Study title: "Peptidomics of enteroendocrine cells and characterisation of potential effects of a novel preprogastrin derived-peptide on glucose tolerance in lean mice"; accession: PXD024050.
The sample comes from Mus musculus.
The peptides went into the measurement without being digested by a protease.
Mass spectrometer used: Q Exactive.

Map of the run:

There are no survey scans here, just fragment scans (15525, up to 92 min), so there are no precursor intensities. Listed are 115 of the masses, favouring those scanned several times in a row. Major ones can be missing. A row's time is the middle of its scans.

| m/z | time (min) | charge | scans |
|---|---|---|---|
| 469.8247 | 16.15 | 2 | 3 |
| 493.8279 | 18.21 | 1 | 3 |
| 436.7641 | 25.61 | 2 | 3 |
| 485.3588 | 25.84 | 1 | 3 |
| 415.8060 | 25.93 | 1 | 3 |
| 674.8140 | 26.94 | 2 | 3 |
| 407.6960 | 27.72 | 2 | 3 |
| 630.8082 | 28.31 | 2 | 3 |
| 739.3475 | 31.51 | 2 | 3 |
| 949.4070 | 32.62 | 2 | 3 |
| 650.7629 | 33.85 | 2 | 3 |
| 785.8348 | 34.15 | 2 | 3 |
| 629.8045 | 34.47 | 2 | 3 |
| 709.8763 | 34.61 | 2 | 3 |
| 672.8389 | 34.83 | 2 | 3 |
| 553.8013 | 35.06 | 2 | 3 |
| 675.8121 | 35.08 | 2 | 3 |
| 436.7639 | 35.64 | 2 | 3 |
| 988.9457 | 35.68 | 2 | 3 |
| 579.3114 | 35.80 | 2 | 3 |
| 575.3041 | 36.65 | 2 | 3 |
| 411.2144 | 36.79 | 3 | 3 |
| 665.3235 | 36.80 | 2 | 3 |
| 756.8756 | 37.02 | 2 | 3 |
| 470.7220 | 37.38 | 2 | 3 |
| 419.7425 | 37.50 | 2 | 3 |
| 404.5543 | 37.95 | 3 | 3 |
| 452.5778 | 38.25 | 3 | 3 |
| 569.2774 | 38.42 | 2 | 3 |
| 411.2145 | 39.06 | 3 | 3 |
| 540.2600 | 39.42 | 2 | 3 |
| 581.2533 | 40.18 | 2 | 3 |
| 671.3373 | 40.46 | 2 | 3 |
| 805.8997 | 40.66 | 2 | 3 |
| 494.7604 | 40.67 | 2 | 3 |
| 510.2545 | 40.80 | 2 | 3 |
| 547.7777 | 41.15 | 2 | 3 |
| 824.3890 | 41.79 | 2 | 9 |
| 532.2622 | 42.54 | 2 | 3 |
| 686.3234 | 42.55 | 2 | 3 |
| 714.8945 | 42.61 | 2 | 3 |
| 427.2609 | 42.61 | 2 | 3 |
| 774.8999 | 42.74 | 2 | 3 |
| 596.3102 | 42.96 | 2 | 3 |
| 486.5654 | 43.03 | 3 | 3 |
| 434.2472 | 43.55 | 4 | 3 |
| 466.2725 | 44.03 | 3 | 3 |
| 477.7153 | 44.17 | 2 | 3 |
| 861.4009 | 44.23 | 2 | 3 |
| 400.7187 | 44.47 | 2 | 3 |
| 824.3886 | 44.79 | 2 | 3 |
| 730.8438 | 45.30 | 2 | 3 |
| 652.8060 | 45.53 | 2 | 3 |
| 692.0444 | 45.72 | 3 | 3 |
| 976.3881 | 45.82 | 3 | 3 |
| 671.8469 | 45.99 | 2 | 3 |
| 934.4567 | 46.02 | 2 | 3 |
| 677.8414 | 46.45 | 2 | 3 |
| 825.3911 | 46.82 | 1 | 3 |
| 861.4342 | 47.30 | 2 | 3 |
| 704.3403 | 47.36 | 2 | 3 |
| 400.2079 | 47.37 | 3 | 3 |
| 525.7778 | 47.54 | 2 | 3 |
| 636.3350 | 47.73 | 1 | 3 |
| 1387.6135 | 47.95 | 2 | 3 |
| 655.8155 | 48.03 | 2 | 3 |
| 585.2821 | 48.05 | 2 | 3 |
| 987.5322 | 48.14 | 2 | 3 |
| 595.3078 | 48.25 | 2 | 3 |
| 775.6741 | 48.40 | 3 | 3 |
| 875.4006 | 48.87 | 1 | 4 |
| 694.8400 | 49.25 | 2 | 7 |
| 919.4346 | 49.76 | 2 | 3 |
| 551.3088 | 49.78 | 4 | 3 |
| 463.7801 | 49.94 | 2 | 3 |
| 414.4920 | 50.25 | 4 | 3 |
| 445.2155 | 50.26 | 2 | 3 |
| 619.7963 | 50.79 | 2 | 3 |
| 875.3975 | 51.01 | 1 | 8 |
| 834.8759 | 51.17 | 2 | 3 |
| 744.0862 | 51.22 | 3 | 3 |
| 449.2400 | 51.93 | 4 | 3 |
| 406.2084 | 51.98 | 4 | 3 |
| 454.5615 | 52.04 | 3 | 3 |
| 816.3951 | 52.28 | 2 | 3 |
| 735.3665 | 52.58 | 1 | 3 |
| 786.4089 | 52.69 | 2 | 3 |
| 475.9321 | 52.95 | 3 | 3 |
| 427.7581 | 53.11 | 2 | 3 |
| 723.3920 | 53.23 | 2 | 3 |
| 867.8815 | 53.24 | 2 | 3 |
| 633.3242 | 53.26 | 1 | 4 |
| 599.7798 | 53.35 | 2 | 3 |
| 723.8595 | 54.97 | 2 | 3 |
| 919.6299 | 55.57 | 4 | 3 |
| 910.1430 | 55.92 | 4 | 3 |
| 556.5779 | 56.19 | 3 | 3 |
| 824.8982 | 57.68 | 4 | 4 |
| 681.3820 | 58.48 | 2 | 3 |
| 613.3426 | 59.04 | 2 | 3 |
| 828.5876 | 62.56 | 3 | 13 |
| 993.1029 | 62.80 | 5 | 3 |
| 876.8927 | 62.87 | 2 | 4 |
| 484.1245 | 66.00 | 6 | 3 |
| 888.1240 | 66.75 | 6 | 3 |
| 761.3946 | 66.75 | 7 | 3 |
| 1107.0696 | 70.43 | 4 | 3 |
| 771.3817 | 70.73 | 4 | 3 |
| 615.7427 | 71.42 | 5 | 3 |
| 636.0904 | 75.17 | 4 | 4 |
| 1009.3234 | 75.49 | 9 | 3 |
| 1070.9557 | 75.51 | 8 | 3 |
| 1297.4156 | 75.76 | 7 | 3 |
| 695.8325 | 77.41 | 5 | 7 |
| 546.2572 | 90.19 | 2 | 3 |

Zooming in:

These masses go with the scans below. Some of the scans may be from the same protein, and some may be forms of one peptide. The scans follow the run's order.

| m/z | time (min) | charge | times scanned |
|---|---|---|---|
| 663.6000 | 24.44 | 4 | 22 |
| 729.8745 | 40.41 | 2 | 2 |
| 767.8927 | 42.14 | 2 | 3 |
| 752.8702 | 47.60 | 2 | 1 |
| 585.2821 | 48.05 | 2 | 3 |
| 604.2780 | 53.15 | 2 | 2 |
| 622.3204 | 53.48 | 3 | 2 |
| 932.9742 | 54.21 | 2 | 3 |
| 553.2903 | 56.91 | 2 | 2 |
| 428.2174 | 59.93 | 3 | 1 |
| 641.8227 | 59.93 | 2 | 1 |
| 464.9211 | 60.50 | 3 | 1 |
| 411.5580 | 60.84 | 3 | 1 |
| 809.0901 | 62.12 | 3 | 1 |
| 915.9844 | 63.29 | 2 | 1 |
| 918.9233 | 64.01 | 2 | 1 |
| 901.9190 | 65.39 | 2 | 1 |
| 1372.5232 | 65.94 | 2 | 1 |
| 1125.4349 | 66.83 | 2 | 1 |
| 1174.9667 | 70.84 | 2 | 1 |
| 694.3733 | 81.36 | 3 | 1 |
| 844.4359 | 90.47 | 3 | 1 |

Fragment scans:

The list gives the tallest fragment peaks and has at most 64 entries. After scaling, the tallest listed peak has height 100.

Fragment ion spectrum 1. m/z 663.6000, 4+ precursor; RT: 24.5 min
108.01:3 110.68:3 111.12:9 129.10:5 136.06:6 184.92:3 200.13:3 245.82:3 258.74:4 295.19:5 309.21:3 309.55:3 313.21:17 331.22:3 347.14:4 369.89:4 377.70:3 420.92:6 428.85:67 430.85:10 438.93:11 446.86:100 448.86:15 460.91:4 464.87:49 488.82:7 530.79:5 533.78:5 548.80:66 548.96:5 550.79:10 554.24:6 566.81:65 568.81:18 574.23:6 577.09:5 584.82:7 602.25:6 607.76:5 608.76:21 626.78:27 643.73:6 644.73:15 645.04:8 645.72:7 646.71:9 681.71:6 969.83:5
Call: unassigned

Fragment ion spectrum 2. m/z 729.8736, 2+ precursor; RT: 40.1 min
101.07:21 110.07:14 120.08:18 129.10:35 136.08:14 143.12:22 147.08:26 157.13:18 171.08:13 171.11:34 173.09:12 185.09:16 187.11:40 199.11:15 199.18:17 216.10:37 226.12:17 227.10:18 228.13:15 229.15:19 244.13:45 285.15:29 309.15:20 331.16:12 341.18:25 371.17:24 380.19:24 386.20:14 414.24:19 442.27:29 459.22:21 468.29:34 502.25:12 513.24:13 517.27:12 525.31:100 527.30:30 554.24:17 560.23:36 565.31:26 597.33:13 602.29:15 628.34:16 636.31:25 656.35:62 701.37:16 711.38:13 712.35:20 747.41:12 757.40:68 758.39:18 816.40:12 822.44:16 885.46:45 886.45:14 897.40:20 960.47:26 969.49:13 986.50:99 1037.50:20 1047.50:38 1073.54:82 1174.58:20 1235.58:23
Call: AVAVASTASGAPTTSAP (prob. 0.60)
Peak assignments: a2 (143.12), b2 (171.11), y2 (187.11), b9 (758.39), b11 (886.45), y11 (960.47), y12 (1047.50)

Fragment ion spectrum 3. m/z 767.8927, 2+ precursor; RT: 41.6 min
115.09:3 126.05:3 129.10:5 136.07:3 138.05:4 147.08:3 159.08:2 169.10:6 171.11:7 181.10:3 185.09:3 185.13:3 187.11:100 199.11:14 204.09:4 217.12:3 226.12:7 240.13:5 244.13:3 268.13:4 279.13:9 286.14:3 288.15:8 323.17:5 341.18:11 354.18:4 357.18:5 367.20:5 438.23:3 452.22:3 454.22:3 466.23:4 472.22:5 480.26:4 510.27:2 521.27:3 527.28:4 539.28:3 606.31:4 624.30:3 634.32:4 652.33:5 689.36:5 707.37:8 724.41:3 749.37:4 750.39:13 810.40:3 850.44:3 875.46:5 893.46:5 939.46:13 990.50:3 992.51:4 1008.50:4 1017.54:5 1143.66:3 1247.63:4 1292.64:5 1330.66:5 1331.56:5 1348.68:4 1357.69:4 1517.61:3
Call: SAPTPSTPAPTPAATPA (prob. 0.99)
Peak assignments: b2 (159.08), y2-H2O (169.10), int(PT-CO) (171.11), int(PT-H2O) (181.10), int(PS) (185.09), y2 (187.11), int(PT) (199.11), int(AAT-H2O) (226.12), int(PAA) (240.13), int(AAT) (244.13), int(TPS-H2O) (268.13), int(TPS) (286.14), y3 (288.15), y4-H2O (341.18), b4 (357.18), int(APTP) (367.20), int(PTPAA) (438.23), b5 (454.22), y6 (527.28), int(PTPAAT) (539.28), b7-H2O (624.30), y8-H2O (707.37), b9 (810.40), y10-H2O (875.46), y10 (893.46), b11-H2O (990.50), b11 (1008.50), b14 (1247.63), b15-H2O (1330.66), b15 (1348.68)

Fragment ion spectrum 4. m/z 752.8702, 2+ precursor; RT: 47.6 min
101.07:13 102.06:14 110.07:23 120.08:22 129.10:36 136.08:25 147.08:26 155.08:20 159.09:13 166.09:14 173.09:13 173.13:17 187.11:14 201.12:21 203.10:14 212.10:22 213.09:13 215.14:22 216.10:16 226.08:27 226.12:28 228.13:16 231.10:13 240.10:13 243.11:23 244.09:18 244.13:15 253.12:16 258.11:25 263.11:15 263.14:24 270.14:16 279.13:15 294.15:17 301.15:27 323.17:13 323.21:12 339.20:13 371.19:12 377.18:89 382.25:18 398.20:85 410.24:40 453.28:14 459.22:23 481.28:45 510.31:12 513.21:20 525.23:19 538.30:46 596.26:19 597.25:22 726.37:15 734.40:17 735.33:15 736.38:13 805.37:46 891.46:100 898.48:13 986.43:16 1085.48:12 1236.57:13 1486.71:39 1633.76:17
Call: QELNEPPKQSTSF (prob. 0.90)
Peak assignments: Imm-E (102.06), Imm-F (120.08), y1 (166.09), b2-H2O (240.10), y2 (253.12), b2 (258.11), b3 (371.19), b5-H2O (596.26), b5-NH3 (597.25), y8 (891.46)

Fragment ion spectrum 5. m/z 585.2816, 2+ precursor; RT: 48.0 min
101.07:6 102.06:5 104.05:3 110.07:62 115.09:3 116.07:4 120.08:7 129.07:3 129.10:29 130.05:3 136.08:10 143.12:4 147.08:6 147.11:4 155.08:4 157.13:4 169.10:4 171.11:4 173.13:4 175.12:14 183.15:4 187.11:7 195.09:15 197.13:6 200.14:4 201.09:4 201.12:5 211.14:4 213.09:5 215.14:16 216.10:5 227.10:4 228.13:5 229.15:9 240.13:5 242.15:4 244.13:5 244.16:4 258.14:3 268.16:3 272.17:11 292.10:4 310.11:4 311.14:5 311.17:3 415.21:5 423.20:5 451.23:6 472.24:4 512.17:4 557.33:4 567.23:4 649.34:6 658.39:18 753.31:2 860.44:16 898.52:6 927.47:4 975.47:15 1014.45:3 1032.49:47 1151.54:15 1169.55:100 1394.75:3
Call: HGDSDLQLER (prob. 0.98)
Peak assignments: Imm-Q (101.07), Imm-E (102.06), Imm-H (110.07), y1 (175.12), b2 (195.09), b3-H2O (292.10), b3 (310.11), b5 (512.17), y5 (658.39), b7 (753.31), y7 (860.44), y8 (975.47), y9 (1032.49), prec (1169.55)

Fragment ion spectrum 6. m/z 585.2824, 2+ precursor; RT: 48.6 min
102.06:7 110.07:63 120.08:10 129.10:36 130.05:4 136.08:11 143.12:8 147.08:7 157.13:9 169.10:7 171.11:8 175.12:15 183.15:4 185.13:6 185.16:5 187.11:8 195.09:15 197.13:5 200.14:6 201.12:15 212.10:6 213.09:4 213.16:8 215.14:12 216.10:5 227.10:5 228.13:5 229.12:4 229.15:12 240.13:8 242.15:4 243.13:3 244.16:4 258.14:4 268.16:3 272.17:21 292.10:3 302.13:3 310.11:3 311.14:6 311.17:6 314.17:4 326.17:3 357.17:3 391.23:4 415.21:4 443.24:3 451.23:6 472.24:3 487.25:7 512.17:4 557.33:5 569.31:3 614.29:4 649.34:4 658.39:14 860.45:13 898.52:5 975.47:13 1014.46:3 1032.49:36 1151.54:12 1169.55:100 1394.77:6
Same precursor as scan 5. The peaks in common include scan 5's b2, b3, b5, y1, y5, y7, y8 and y9.
Call: HGDSDLQLER (prob. 0.95)
Peak assignments: Imm-E (102.06), Imm-H (110.07), y1 (175.12), b2 (195.09), b3-H2O (292.10), b3 (310.11), int(DLQ) (357.17), b5 (512.17), y5 (658.39), y7 (860.45), y8 (975.47), y9 (1032.49), prec (1169.55)

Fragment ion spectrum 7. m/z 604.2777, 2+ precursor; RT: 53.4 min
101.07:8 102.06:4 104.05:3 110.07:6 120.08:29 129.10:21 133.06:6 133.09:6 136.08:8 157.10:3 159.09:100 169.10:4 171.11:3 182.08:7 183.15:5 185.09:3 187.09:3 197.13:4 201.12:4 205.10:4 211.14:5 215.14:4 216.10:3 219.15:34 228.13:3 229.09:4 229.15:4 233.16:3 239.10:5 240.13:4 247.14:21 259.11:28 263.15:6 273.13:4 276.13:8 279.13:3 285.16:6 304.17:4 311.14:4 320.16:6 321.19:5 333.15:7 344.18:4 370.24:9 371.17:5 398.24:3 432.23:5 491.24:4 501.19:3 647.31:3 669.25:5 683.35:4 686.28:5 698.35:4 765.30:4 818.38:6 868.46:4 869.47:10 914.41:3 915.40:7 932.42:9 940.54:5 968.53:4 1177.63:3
Call: VFGQSGAGNNWA (prob. 0.99)
Peak assignments: Imm-Q (101.07), Imm-F (120.08), Imm-W (159.09), int(FG) (205.10), int(QS) (216.10), a2 (219.15), int(NN) (229.09), b2 (247.14), y2 (276.13), b3 (304.17), int(FGQ) (333.15), b4 (432.23), b7 (647.31), b9 (818.38), b10-H2O (914.41), b10-NH3 (915.40), b10 (932.42)

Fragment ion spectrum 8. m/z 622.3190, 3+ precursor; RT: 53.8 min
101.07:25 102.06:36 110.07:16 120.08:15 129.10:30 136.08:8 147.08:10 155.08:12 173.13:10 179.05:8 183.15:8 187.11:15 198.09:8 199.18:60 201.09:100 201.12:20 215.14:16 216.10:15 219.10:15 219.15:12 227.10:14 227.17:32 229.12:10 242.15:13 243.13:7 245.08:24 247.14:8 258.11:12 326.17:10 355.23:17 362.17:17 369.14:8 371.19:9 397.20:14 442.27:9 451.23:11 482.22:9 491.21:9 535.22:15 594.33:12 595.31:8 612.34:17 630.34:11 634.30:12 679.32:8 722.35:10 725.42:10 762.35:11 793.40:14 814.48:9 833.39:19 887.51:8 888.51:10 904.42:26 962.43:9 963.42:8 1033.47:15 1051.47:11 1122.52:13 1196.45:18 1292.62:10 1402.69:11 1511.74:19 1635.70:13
Call: LLQSSTIAAQVHDGPQEA (prob. 0.90)
Peak assignments: Imm-E (102.06), Imm-H (110.07), a2 (199.18), y2-H2O (201.09), y2 (219.10), b2 (227.17), b3 (355.23), b4 (442.27), b6-H2O (612.34), b6 (630.34), b7-H2O (725.42), y9-H2O (962.43), y9-NH3 (963.42), y10-H2O (1033.47), y10 (1051.47), y11 (1122.52)

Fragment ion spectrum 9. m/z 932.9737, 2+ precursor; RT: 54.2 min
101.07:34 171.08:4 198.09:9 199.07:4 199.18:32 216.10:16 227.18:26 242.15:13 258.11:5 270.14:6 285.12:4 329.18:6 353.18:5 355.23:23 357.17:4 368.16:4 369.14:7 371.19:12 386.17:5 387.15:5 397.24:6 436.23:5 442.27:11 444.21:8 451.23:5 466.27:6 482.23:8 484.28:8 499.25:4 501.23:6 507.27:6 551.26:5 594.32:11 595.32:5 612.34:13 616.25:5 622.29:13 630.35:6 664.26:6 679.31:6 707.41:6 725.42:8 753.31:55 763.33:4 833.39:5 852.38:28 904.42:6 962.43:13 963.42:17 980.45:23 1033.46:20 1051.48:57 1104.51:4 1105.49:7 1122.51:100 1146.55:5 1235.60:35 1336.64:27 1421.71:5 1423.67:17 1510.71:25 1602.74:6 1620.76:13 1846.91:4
Same neutral mass as scan 8, in a different charge state and at about the same time. The peaks in common include scan 8's b2, b3, b4, b6, y10 and y11.
Call: LLQSSTIAAQVHDGPQEA (prob. 0.99)
Peak assignments: Imm-Q (101.07), int(QS-H2O) (198.09), a2 (199.18), int(QS) (216.10), b2 (227.18), int(LQ) (242.15), int(QE) (258.11), int(LQS) (329.18), b3 (355.23), int(AQVH) (436.23), b4 (442.27), y4 (444.21), y5 (501.23), b6-H2O (612.34), y6 (616.25), b6 (630.35), b7-H2O (725.42), y7 (753.31), y8 (852.38), y9-H2O (962.43), y9-NH3 (963.42), y9 (980.45), y10-H2O (1033.46), y10 (1051.48), y11-H2O (1104.51), y11-NH3 (1105.49), y11 (1122.51), y12 (1235.60), y13 (1336.64), y14 (1423.67), y15 (1510.71), y16-H2O (1620.76)

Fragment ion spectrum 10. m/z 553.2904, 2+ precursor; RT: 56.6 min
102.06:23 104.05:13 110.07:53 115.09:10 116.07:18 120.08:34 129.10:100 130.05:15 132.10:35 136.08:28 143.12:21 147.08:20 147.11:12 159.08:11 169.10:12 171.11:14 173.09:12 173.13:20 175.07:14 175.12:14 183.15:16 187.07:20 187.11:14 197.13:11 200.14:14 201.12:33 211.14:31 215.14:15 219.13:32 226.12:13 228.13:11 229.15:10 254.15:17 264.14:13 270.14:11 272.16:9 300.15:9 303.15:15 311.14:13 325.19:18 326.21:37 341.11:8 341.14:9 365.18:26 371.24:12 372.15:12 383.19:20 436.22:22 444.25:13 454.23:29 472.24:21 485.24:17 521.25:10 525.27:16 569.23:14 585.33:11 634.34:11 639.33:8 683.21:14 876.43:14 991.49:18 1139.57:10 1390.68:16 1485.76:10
Call: EGITAIGGTSSI (prob. 0.99)
Peak assignments: a1 (102.06), y1 (132.10), a2 (159.08), b2 (187.07), y2-H2O (201.12), y2 (219.13), int(IGG) (228.13), a3 (272.16), b3 (300.15), b4-H2O (383.19), a5 (444.25), b5-H2O (454.23), b5 (472.24), y6 (521.25), b6 (585.33), y7 (634.34)

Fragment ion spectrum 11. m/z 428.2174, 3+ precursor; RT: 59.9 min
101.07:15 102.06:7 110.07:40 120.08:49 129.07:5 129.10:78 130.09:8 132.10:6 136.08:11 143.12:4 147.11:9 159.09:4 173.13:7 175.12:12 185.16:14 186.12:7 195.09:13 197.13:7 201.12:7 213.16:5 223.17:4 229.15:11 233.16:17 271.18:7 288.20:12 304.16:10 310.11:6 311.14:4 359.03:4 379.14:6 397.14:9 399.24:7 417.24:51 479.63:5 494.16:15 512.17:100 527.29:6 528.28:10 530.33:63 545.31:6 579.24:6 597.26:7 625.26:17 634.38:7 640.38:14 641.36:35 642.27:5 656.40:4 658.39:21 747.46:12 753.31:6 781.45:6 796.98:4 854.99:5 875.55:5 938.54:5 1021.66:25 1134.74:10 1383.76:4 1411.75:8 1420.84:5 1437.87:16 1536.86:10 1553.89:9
Compared with scan 6, the neutral mass is about 113.08 Da heavier. The peaks in common include scan 6's b2, b3 and b5. Shifted by that mass: that scan's y1 to 288.20 (y2 here).
Call: HGDSDLQLERI (prob. 0.99)
Peak assignments: Imm-E (102.06), Imm-H (110.07), y1 (132.10), b2 (195.09), y2-NH3 (271.18), y2 (288.20), b3 (310.11), b4-H2O (379.14), b4 (397.14), y3-H2O (399.24), y3 (417.24), b5-H2O (494.16), b5 (512.17), int(QLER) (527.29), y4 (530.33), a6 (597.26), b6 (625.26), y5-H2O (640.38), y5-NH3 (641.36), y5 (658.39), b7 (753.31)

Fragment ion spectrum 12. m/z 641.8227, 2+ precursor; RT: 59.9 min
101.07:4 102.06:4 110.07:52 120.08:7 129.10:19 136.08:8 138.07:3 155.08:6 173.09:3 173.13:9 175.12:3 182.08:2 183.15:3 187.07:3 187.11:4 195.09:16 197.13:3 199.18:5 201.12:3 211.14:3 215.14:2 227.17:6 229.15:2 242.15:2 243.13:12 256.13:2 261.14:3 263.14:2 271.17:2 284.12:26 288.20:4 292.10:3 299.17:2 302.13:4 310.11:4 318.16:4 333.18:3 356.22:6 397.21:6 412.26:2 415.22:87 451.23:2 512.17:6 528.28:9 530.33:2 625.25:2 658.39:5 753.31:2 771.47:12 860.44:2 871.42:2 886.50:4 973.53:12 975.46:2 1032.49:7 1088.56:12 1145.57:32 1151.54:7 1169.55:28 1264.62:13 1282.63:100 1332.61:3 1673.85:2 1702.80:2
Same neutral mass as scan 11, at another charge and at about the same time. Shared peaks include that scan's b2, b3, b5, b6, b7, y2, y4 and y5.
Call: HGDSDLQLERI (prob. 0.99)
Peak assignments: Imm-E (102.06), Imm-H (110.07), b2 (195.09), y2-NH3 (271.17), y2 (288.20), b3-H2O (292.10), b3 (310.11), b5 (512.17), y4 (530.33), b6 (625.25), y5 (658.39), b7 (753.31), y6 (771.47), y7 (886.50), y8 (973.53), y9 (1088.56), y10 (1145.57), b10 (1151.54), prec (1282.63)

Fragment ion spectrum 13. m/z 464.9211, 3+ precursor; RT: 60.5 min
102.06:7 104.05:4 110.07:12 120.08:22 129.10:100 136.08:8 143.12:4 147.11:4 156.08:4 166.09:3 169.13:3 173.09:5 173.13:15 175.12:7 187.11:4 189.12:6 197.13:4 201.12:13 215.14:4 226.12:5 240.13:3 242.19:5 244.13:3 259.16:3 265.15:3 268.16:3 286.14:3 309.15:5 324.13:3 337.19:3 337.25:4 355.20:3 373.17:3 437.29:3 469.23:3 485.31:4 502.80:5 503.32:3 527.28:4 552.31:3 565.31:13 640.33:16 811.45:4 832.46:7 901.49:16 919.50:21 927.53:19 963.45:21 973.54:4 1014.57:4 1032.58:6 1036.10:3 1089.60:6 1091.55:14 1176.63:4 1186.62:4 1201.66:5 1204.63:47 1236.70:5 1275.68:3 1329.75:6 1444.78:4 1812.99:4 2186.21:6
Call: IKGEHPGLSIGDVA (prob. 0.99)
Peak assignments: Imm-E (102.06), Imm-H (110.07), y2 (189.12), b2 (242.19), int(PGL) (268.16), y3-H2O (286.14), int(GEH) (324.13), int(PGLS) (355.20), int(SIGD) (373.17), b5 (565.31), b8 (832.46), b9-H2O (901.49), b9 (919.50), b10-H2O (1014.57), b10 (1032.58), b11 (1089.60), a12 (1176.63), b12-H2O (1186.62), b12 (1204.63)

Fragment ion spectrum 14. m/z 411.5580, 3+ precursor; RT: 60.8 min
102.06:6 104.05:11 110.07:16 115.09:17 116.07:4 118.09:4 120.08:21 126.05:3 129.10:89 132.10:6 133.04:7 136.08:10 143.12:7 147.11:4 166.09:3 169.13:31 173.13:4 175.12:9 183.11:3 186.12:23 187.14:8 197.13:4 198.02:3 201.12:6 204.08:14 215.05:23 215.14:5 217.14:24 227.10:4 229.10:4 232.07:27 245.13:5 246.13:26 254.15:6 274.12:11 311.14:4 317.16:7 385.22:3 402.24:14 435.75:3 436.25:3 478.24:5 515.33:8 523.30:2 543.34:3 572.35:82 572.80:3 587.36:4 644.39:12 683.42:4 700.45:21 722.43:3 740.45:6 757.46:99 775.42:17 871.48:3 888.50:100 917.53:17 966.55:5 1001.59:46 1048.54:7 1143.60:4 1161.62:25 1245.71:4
Call: AC[Carbamidomethyl]LMGKGLNRL (prob. 0.99)
Peak assignments: Imm-M (104.05), y1 (132.10), Imm-C(cam) (133.04), int(GK) (186.12), a2 (204.08), int(LM-CO) (217.14), b2 (232.07), int(LM) (245.13), int(C[Carbamidomethyl]L-CO) (246.13), int(C[Carbamidomethyl]L) (274.12), a3 (317.16), y3-NH3 (385.22), y3 (402.24), y8-NH3^2 (436.25), y4 (515.33), y5 (572.35), y10-NH3^2 (572.80), y6-NH3 (683.42), y6 (700.45), y7-NH3 (740.45), y7 (757.46), y8-NH3 (871.48), y8 (888.50), y9 (1001.59), y10 (1161.62)

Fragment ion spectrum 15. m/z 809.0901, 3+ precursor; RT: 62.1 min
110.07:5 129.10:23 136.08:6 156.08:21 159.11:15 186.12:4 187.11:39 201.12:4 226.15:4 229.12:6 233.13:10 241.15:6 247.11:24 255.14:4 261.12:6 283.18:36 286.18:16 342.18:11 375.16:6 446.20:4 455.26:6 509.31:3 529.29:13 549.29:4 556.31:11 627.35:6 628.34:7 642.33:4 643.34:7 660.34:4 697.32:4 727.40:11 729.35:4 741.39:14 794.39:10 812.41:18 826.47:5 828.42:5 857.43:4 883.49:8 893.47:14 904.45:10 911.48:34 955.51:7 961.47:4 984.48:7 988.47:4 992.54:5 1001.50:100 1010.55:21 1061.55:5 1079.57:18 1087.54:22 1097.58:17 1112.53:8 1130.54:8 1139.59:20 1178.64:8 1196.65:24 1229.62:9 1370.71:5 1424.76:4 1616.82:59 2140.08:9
Call: SVVPSPKVSDTVVEPYNATLSVH (prob. 0.99)
Peak assignments: Imm-H (110.07), Imm-Y (136.08), y1 (156.08), a2 (159.11), b2 (187.11), int(TV) (201.12), int(PK) (226.15), int(VE) (229.12), int(PY-CO) (233.13), y2 (255.14), int(PY) (261.12), b3 (286.18), y3 (342.18), int(PYN) (375.16), int(PYNA) (446.20), y4 (455.26), int(PSPKV) (509.31), b11^2 (549.29), y5 (556.31), y6 (627.35), int(PYNATL) (660.34), y7 (741.39), y8 (904.45), y9-NH3 (984.48), y9 (1001.50), y20-H2O^2 (1061.55), b11-H2O (1079.57), b11 (1097.58), y10-H2O (1112.53), y10 (1130.54), b12-H2O (1178.64), b12 (1196.65), y11 (1229.62), b14 (1424.76), y20 (2140.08)

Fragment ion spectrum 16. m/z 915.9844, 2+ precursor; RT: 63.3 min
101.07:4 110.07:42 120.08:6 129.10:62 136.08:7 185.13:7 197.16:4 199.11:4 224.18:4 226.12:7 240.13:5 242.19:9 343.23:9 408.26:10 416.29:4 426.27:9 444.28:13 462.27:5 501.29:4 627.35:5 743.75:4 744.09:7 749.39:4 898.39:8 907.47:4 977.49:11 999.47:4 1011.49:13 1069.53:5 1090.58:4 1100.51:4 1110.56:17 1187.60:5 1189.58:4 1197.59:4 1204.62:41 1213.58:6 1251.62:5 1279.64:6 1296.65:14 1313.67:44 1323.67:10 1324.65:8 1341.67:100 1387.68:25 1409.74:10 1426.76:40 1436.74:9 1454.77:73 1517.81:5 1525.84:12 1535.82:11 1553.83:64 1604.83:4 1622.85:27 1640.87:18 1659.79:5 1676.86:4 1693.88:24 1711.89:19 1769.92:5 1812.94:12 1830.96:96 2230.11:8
Call: KLTTPTYGDLNHLVSAT (prob. 0.99)
Peak assignments: Imm-H (110.07), Imm-Y (136.08), int(TP) (199.11), b2-H2O (224.18), b2 (242.19), b3 (343.23), a4 (416.29), b4-H2O (426.27), b4 (444.28), y6 (627.35), prec-NH3^2 (907.47), b9 (977.49), b10 (1090.58), b11-NH3 (1187.60), y11 (1189.58), b11 (1204.62), b12-H2O (1323.67), b12-NH3 (1324.65), b12 (1341.67), y13 (1387.68), a13 (1426.76), b13-H2O (1436.74), b13 (1454.77), b14-H2O (1535.82), b14 (1553.83), b15-H2O (1622.85), b15 (1640.87), b16-H2O (1693.88), b16 (1711.89), prec (1830.96)

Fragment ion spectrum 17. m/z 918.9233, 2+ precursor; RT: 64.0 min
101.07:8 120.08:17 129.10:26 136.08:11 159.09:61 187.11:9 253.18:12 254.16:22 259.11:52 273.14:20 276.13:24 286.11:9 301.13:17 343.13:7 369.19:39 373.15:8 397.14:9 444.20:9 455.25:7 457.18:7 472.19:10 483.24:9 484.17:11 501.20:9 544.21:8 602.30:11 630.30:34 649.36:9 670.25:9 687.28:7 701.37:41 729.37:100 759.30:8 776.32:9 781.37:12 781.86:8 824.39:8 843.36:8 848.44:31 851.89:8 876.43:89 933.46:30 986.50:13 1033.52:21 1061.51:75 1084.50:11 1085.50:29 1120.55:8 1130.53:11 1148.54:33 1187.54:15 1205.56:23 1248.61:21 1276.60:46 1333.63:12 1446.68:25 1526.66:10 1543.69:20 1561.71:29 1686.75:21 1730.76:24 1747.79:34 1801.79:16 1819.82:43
Compared with scan 7, this peptide measures about 629.29 Da heavier. The peaks in common include that scan's y2. Shifted by that mass: that scan's b2 to 876.43 (b7 here), b3 to 933.46 (b8 here), b4 to 1061.51 (b9 here), b7 to 1276.60 (b12 here), b10 to 1561.71 (b15 here).
Call: RPDNFVFGQSGAGNNWA (prob. 0.99)
Peak assignments: Imm-Q (101.07), Imm-F (120.08), Imm-W (159.09), b2 (254.16), int(NW-CO) (273.14), y2 (276.13), int(GNN) (286.11), int(NW) (301.13), b3 (369.19), y3-NH3 (373.15), int(GNNW) (472.19), a5 (602.30), b5 (630.30), a6 (701.37), b6 (729.37), y8-NH3 (759.30), y8 (776.32), b15^2 (781.37), a7 (848.44), b7 (876.43), b8 (933.46), a9 (1033.52), b9 (1061.51), a10 (1120.55), b10-H2O (1130.53), b10 (1148.54), b11 (1205.56), a12 (1248.61), b12 (1276.60), b13 (1333.63), b15-H2O (1543.69), b15 (1561.71), b16-NH3 (1730.76), b16 (1747.79)

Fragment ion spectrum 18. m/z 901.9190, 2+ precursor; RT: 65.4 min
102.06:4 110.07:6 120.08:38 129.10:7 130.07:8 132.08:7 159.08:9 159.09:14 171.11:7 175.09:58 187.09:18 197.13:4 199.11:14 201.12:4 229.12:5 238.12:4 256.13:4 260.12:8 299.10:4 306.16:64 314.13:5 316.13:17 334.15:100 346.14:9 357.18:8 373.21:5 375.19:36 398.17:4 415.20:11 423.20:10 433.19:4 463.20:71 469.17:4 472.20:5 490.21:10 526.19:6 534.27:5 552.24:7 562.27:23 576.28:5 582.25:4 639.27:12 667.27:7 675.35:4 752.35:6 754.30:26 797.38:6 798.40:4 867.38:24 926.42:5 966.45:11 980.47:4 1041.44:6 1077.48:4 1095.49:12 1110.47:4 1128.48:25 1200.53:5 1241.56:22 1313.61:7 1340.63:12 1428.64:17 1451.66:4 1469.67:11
Call: FWEVISDEHGIDPTGT (prob. 0.99)
Peak assignments: y1-H2O (102.06), Imm-H (110.07), Imm-F (120.08), y2-H2O (159.08), Imm-W (159.09), int(GI) (171.11), int(PT) (199.11), int(IS) (201.12), int(EV) (229.12), int(PTG-H2O) (238.12), int(PTG) (256.13), y3-H2O (260.12), a2 (306.16), int(DPT) (314.13), int(WE) (316.13), b2 (334.15), y4-H2O (357.18), y4 (375.19), int(WEV) (415.20), int(HGID) (423.20), b3 (463.20), int(SDEH) (469.17), y5-H2O (472.20), y5 (490.21), a4 (534.27), b4 (562.27), b5 (675.35), y8 (797.38), y9 (926.42), y10 (1041.44), y11-H2O (1110.47), y11 (1128.48), b10 (1200.53), y12 (1241.56), b11 (1313.61), y13 (1340.63), b12 (1428.64), y14-H2O (1451.66), y14 (1469.67)

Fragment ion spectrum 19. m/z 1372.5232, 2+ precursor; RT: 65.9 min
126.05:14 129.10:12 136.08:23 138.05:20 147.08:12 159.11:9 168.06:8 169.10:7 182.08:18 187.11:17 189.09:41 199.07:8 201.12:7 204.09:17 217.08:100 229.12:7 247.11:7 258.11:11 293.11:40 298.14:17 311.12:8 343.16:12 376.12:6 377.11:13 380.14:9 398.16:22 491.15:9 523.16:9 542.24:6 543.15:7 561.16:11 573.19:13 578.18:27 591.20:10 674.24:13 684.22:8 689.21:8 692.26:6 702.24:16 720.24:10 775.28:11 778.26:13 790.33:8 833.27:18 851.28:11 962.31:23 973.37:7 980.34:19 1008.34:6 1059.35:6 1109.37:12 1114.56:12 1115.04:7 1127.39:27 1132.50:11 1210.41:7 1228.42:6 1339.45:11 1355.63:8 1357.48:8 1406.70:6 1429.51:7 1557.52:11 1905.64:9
Call: TGEGMDEMEFTEAESNM[Oxidation]NDLVSEY (prob. 0.90)
Peak assignments: Imm-Y (136.08), y1 (182.08), y2-H2O (293.11), y2 (311.12), int(M[Oxidation]ND) (377.11), y3-H2O (380.14), y3 (398.16), int(NM[Oxidation]ND) (491.15), b6-H2O (573.19), b6 (591.20), b7-H2O (702.24), b7 (720.24), b8-H2O (833.27), b8 (851.28), b9-H2O (962.31), b9 (980.34), b10-H2O (1109.37), b10 (1127.39), b11-H2O (1210.41), b11 (1228.42), b12-H2O (1339.45), b12 (1357.48), b17 (1905.64)

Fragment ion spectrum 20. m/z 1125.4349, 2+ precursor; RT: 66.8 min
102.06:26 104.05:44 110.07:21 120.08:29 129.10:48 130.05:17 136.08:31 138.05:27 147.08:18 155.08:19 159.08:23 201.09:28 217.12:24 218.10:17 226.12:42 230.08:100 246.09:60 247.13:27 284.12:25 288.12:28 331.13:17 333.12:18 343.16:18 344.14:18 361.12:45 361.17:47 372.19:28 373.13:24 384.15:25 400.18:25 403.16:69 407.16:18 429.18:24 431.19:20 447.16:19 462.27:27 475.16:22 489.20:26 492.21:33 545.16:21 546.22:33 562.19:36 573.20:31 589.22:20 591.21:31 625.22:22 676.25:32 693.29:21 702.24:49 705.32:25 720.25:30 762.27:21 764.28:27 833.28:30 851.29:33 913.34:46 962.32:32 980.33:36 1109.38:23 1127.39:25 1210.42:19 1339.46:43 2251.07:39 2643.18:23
Compared with scan 19, the neutral mass is about 494.18 Da lighter. The peaks in common include that scan's b6, b7, b8, b9 and b10.
Call: TGEGMDEMEFTEAESNMNDL (prob. 0.99)
Peak assignments: Imm-E (102.06), Imm-M (104.05), Imm-F (120.08), b2 (159.08), y2 (247.13), b3 (288.12), int(ESN) (331.13), int(SNM) (333.12), y3-H2O (343.16), y3-NH3 (344.14), int(MND) (361.12), y3 (361.17), int(SNMN) (447.16), y4 (492.21), b6-H2O (573.20), y5-NH3 (589.22), b6 (591.21), y6-NH3 (676.25), y6 (693.29), b7-H2O (702.24), b7 (720.25), b8-H2O (833.28), b8 (851.29), b9-H2O (962.32), b9 (980.33), b10-H2O (1109.38), b10 (1127.39), b11-H2O (1210.42), b12-H2O (1339.46)

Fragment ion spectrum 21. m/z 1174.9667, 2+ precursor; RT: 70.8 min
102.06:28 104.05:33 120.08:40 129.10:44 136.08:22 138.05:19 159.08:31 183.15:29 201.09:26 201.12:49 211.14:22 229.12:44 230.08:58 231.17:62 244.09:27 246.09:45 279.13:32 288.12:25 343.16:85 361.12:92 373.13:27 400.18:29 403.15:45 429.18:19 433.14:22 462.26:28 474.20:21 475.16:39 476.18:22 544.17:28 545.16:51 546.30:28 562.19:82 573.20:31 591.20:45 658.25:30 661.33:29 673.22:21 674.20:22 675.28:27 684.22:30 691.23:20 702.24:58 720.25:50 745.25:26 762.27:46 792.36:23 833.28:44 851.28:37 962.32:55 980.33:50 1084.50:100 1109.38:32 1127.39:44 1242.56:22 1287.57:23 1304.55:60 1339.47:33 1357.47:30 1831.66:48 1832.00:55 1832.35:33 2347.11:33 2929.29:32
Relative to scan 20, this peptide measures about 99.06 Da heavier. Shared peaks include scan 20's b2, b3, b6, b7, b8, b9 and b10. Shifted by that mass: that scan's y6 to 792.36 (y7 here).
Call: TGEGMDEMEFTEAESNMNDLV (prob. 0.99)
Peak assignments: Imm-E (102.06), Imm-M (104.05), Imm-F (120.08), b2 (159.08), y2 (231.17), int(GEG) (244.09), b3 (288.12), int(NDL) (343.16), int(MND) (361.12), int(EGMD) (433.14), int(MNDL) (474.20), int(NMND) (475.16), b5 (476.18), b6-H2O (573.20), b6 (591.20), b7-H2O (702.24), b7 (720.25), y7 (792.36), b8-H2O (833.28), b8 (851.28), b9-H2O (962.32), b9 (980.33), b10-H2O (1109.38), b10 (1127.39), b12-H2O (1339.47), b12 (1357.47)

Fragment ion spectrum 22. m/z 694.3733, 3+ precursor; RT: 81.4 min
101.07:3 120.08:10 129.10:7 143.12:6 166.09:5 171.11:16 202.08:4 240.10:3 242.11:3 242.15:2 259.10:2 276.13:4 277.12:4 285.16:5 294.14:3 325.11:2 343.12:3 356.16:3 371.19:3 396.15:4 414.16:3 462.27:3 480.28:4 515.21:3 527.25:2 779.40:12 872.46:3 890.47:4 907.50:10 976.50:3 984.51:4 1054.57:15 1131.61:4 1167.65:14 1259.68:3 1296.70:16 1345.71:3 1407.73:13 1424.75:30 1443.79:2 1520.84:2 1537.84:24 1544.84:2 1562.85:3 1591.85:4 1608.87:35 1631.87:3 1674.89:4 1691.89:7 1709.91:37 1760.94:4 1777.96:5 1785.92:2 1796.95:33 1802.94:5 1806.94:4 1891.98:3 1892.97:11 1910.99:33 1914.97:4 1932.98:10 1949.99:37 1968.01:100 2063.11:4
Call: IGNSTAIQELFKRISEQF (prob. 0.99)
Peak assignments: Imm-Q (101.07), Imm-F (120.08), a2 (143.12), y1 (166.09), b2 (171.11), int(NS) (202.08), int(IQ) (242.15), int(GNS) (259.10), y2-H2O (276.13), y2-NH3 (277.12), b3 (285.16), y2 (294.14), int(IQE) (371.19), b6-NH3 (527.25), y6 (779.40), y7-NH3 (890.47), y7 (907.50), y17^2 (984.51), y8 (1054.57), y9 (1167.65), y10 (1296.70), y11-NH3 (1407.73), y11 (1424.75), y12 (1537.84), y13-NH3 (1591.85), y13 (1608.87), y14 (1709.91), y15 (1796.95), y16-H2O (1892.97), y16 (1910.99), y17-H2O (1949.99), y17 (1968.01)

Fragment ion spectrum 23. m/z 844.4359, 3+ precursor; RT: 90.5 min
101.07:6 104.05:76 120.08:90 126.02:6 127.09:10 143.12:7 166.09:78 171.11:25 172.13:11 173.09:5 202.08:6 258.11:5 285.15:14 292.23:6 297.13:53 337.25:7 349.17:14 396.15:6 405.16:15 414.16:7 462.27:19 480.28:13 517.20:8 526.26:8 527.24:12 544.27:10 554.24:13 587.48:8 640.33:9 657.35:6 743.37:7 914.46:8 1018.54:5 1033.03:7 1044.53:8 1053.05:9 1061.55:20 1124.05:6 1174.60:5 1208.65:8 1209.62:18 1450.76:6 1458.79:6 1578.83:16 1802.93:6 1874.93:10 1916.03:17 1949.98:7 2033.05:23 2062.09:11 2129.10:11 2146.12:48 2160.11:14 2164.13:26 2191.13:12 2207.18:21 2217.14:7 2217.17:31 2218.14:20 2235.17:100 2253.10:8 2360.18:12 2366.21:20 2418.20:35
Against scan 22, this peptide measures about 450.19 Da heavier. Shared peaks include scan 22's b2, b3 and y1. Shifted by that mass, divided by the ion's charge: scan 22's y11 to 1874.93 (y15 here), y14 to 2160.11 (y18 here), y17 to 2418.20 (y21 here), y17^2 to 1209.62 (y21^2 here).
Call: IGNSTAIQELFKRISEQFTAMF (prob. 0.99)
Peak assignments: Imm-Q (101.07), Imm-M (104.05), Imm-F (120.08), a2 (143.12), y1 (166.09), b2 (171.11), int(TA) (173.09), int(NS) (202.08), int(QE) (258.11), b3 (285.15), y2 (297.13), b6-H2O (526.26), b6-NH3 (527.24), b6 (544.27), b7-NH3 (640.33), b7 (657.35), b9 (914.46), b11 (1174.60), y21^2 (1209.62), b13 (1458.79), y15 (1874.93), b17 (1916.03), b19-H2O (2146.12), y18 (2160.11), b19 (2164.13), a20 (2207.18), b20-H2O (2217.17), b20-NH3 (2218.14), b20 (2235.17), b21 (2366.21), y21 (2418.20)

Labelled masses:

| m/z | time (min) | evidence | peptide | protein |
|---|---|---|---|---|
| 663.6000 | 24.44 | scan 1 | not assigned | - |
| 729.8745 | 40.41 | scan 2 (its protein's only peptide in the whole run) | AVAVASTASGAPTTSAP (uncertain) | Sall2, if the peptide is right (rests on one peptide) |
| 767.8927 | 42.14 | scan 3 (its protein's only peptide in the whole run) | SAPTPSTPAPTPAATPA | Eif3f (rests on one peptide) |
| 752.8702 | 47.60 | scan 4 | QELNEPPKQSTSF | Pdlim1 |
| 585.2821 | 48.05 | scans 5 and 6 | HGDSDLQLER | Tubb4b (or a close relative) |
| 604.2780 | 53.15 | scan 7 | VFGQSGAGNNWA | Tubb4b (or a close relative) |
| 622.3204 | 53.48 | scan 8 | LLQSSTIAAQVHDGPQEA | Pigr |
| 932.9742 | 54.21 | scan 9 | LLQSSTIAAQVHDGPQEA | Pigr |
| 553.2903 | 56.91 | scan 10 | EGITAIGGTSSI | Pls1 |
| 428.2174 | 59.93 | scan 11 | HGDSDLQLERI | Tubb4b (or a close relative) |
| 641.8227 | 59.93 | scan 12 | HGDSDLQLERI | Tubb4b (or a close relative) |
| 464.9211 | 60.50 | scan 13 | IKGEHPGLSIGDVA | Hmgb1 |
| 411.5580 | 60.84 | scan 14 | AC[Carbamidomethyl]LMGKGLNRL | Pls1 |
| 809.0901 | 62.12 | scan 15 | SVVPSPKVSDTVVEPYNATLSVH | Tubb4b (or a close relative) |
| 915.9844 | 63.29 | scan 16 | KLTTPTYGDLNHLVSAT | Tubb4b (or a close relative) |
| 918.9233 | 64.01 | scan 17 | RPDNFVFGQSGAGNNWA | Tubb4b (or a close relative) |
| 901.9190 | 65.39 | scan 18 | FWEVISDEHGIDPTGT | Tubb4b (or a close relative) |
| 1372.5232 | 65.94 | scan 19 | TGEGMDEMEFTEAESNM[Oxidation]NDLVSEY | Tubb4b (or a close relative) |
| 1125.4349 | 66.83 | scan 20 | TGEGMDEMEFTEAESNMNDL | Tubb4b (or a close relative) |
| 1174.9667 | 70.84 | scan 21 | TGEGMDEMEFTEAESNMNDLV | Tubb4b (or a close relative) |
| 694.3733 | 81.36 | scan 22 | IGNSTAIQELFKRISEQF | Tubb4b (or a close relative) |
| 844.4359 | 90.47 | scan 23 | IGNSTAIQELFKRISEQFTAMF | Tubb4b (or a close relative) |

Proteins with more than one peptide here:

- Scans 5, 6, 7, 11, 12, 15, 16, 17, 18, 19, 20, 21, 22 and 23: 12 peptides of Tubulin beta-4B chain (Tubb4b, P68372). These scans cover residues 20-35, 37-47, 86-102, 168-190, 216-232, 368-389 and 399-422 of its 445 residues. Each could also come from a close relative.
- Scans 10 and 14: 2 peptides of Plastin-1 (Pls1, Q3V0K9). These scans cover residues 100-111 and 619-629 of its 630 residues.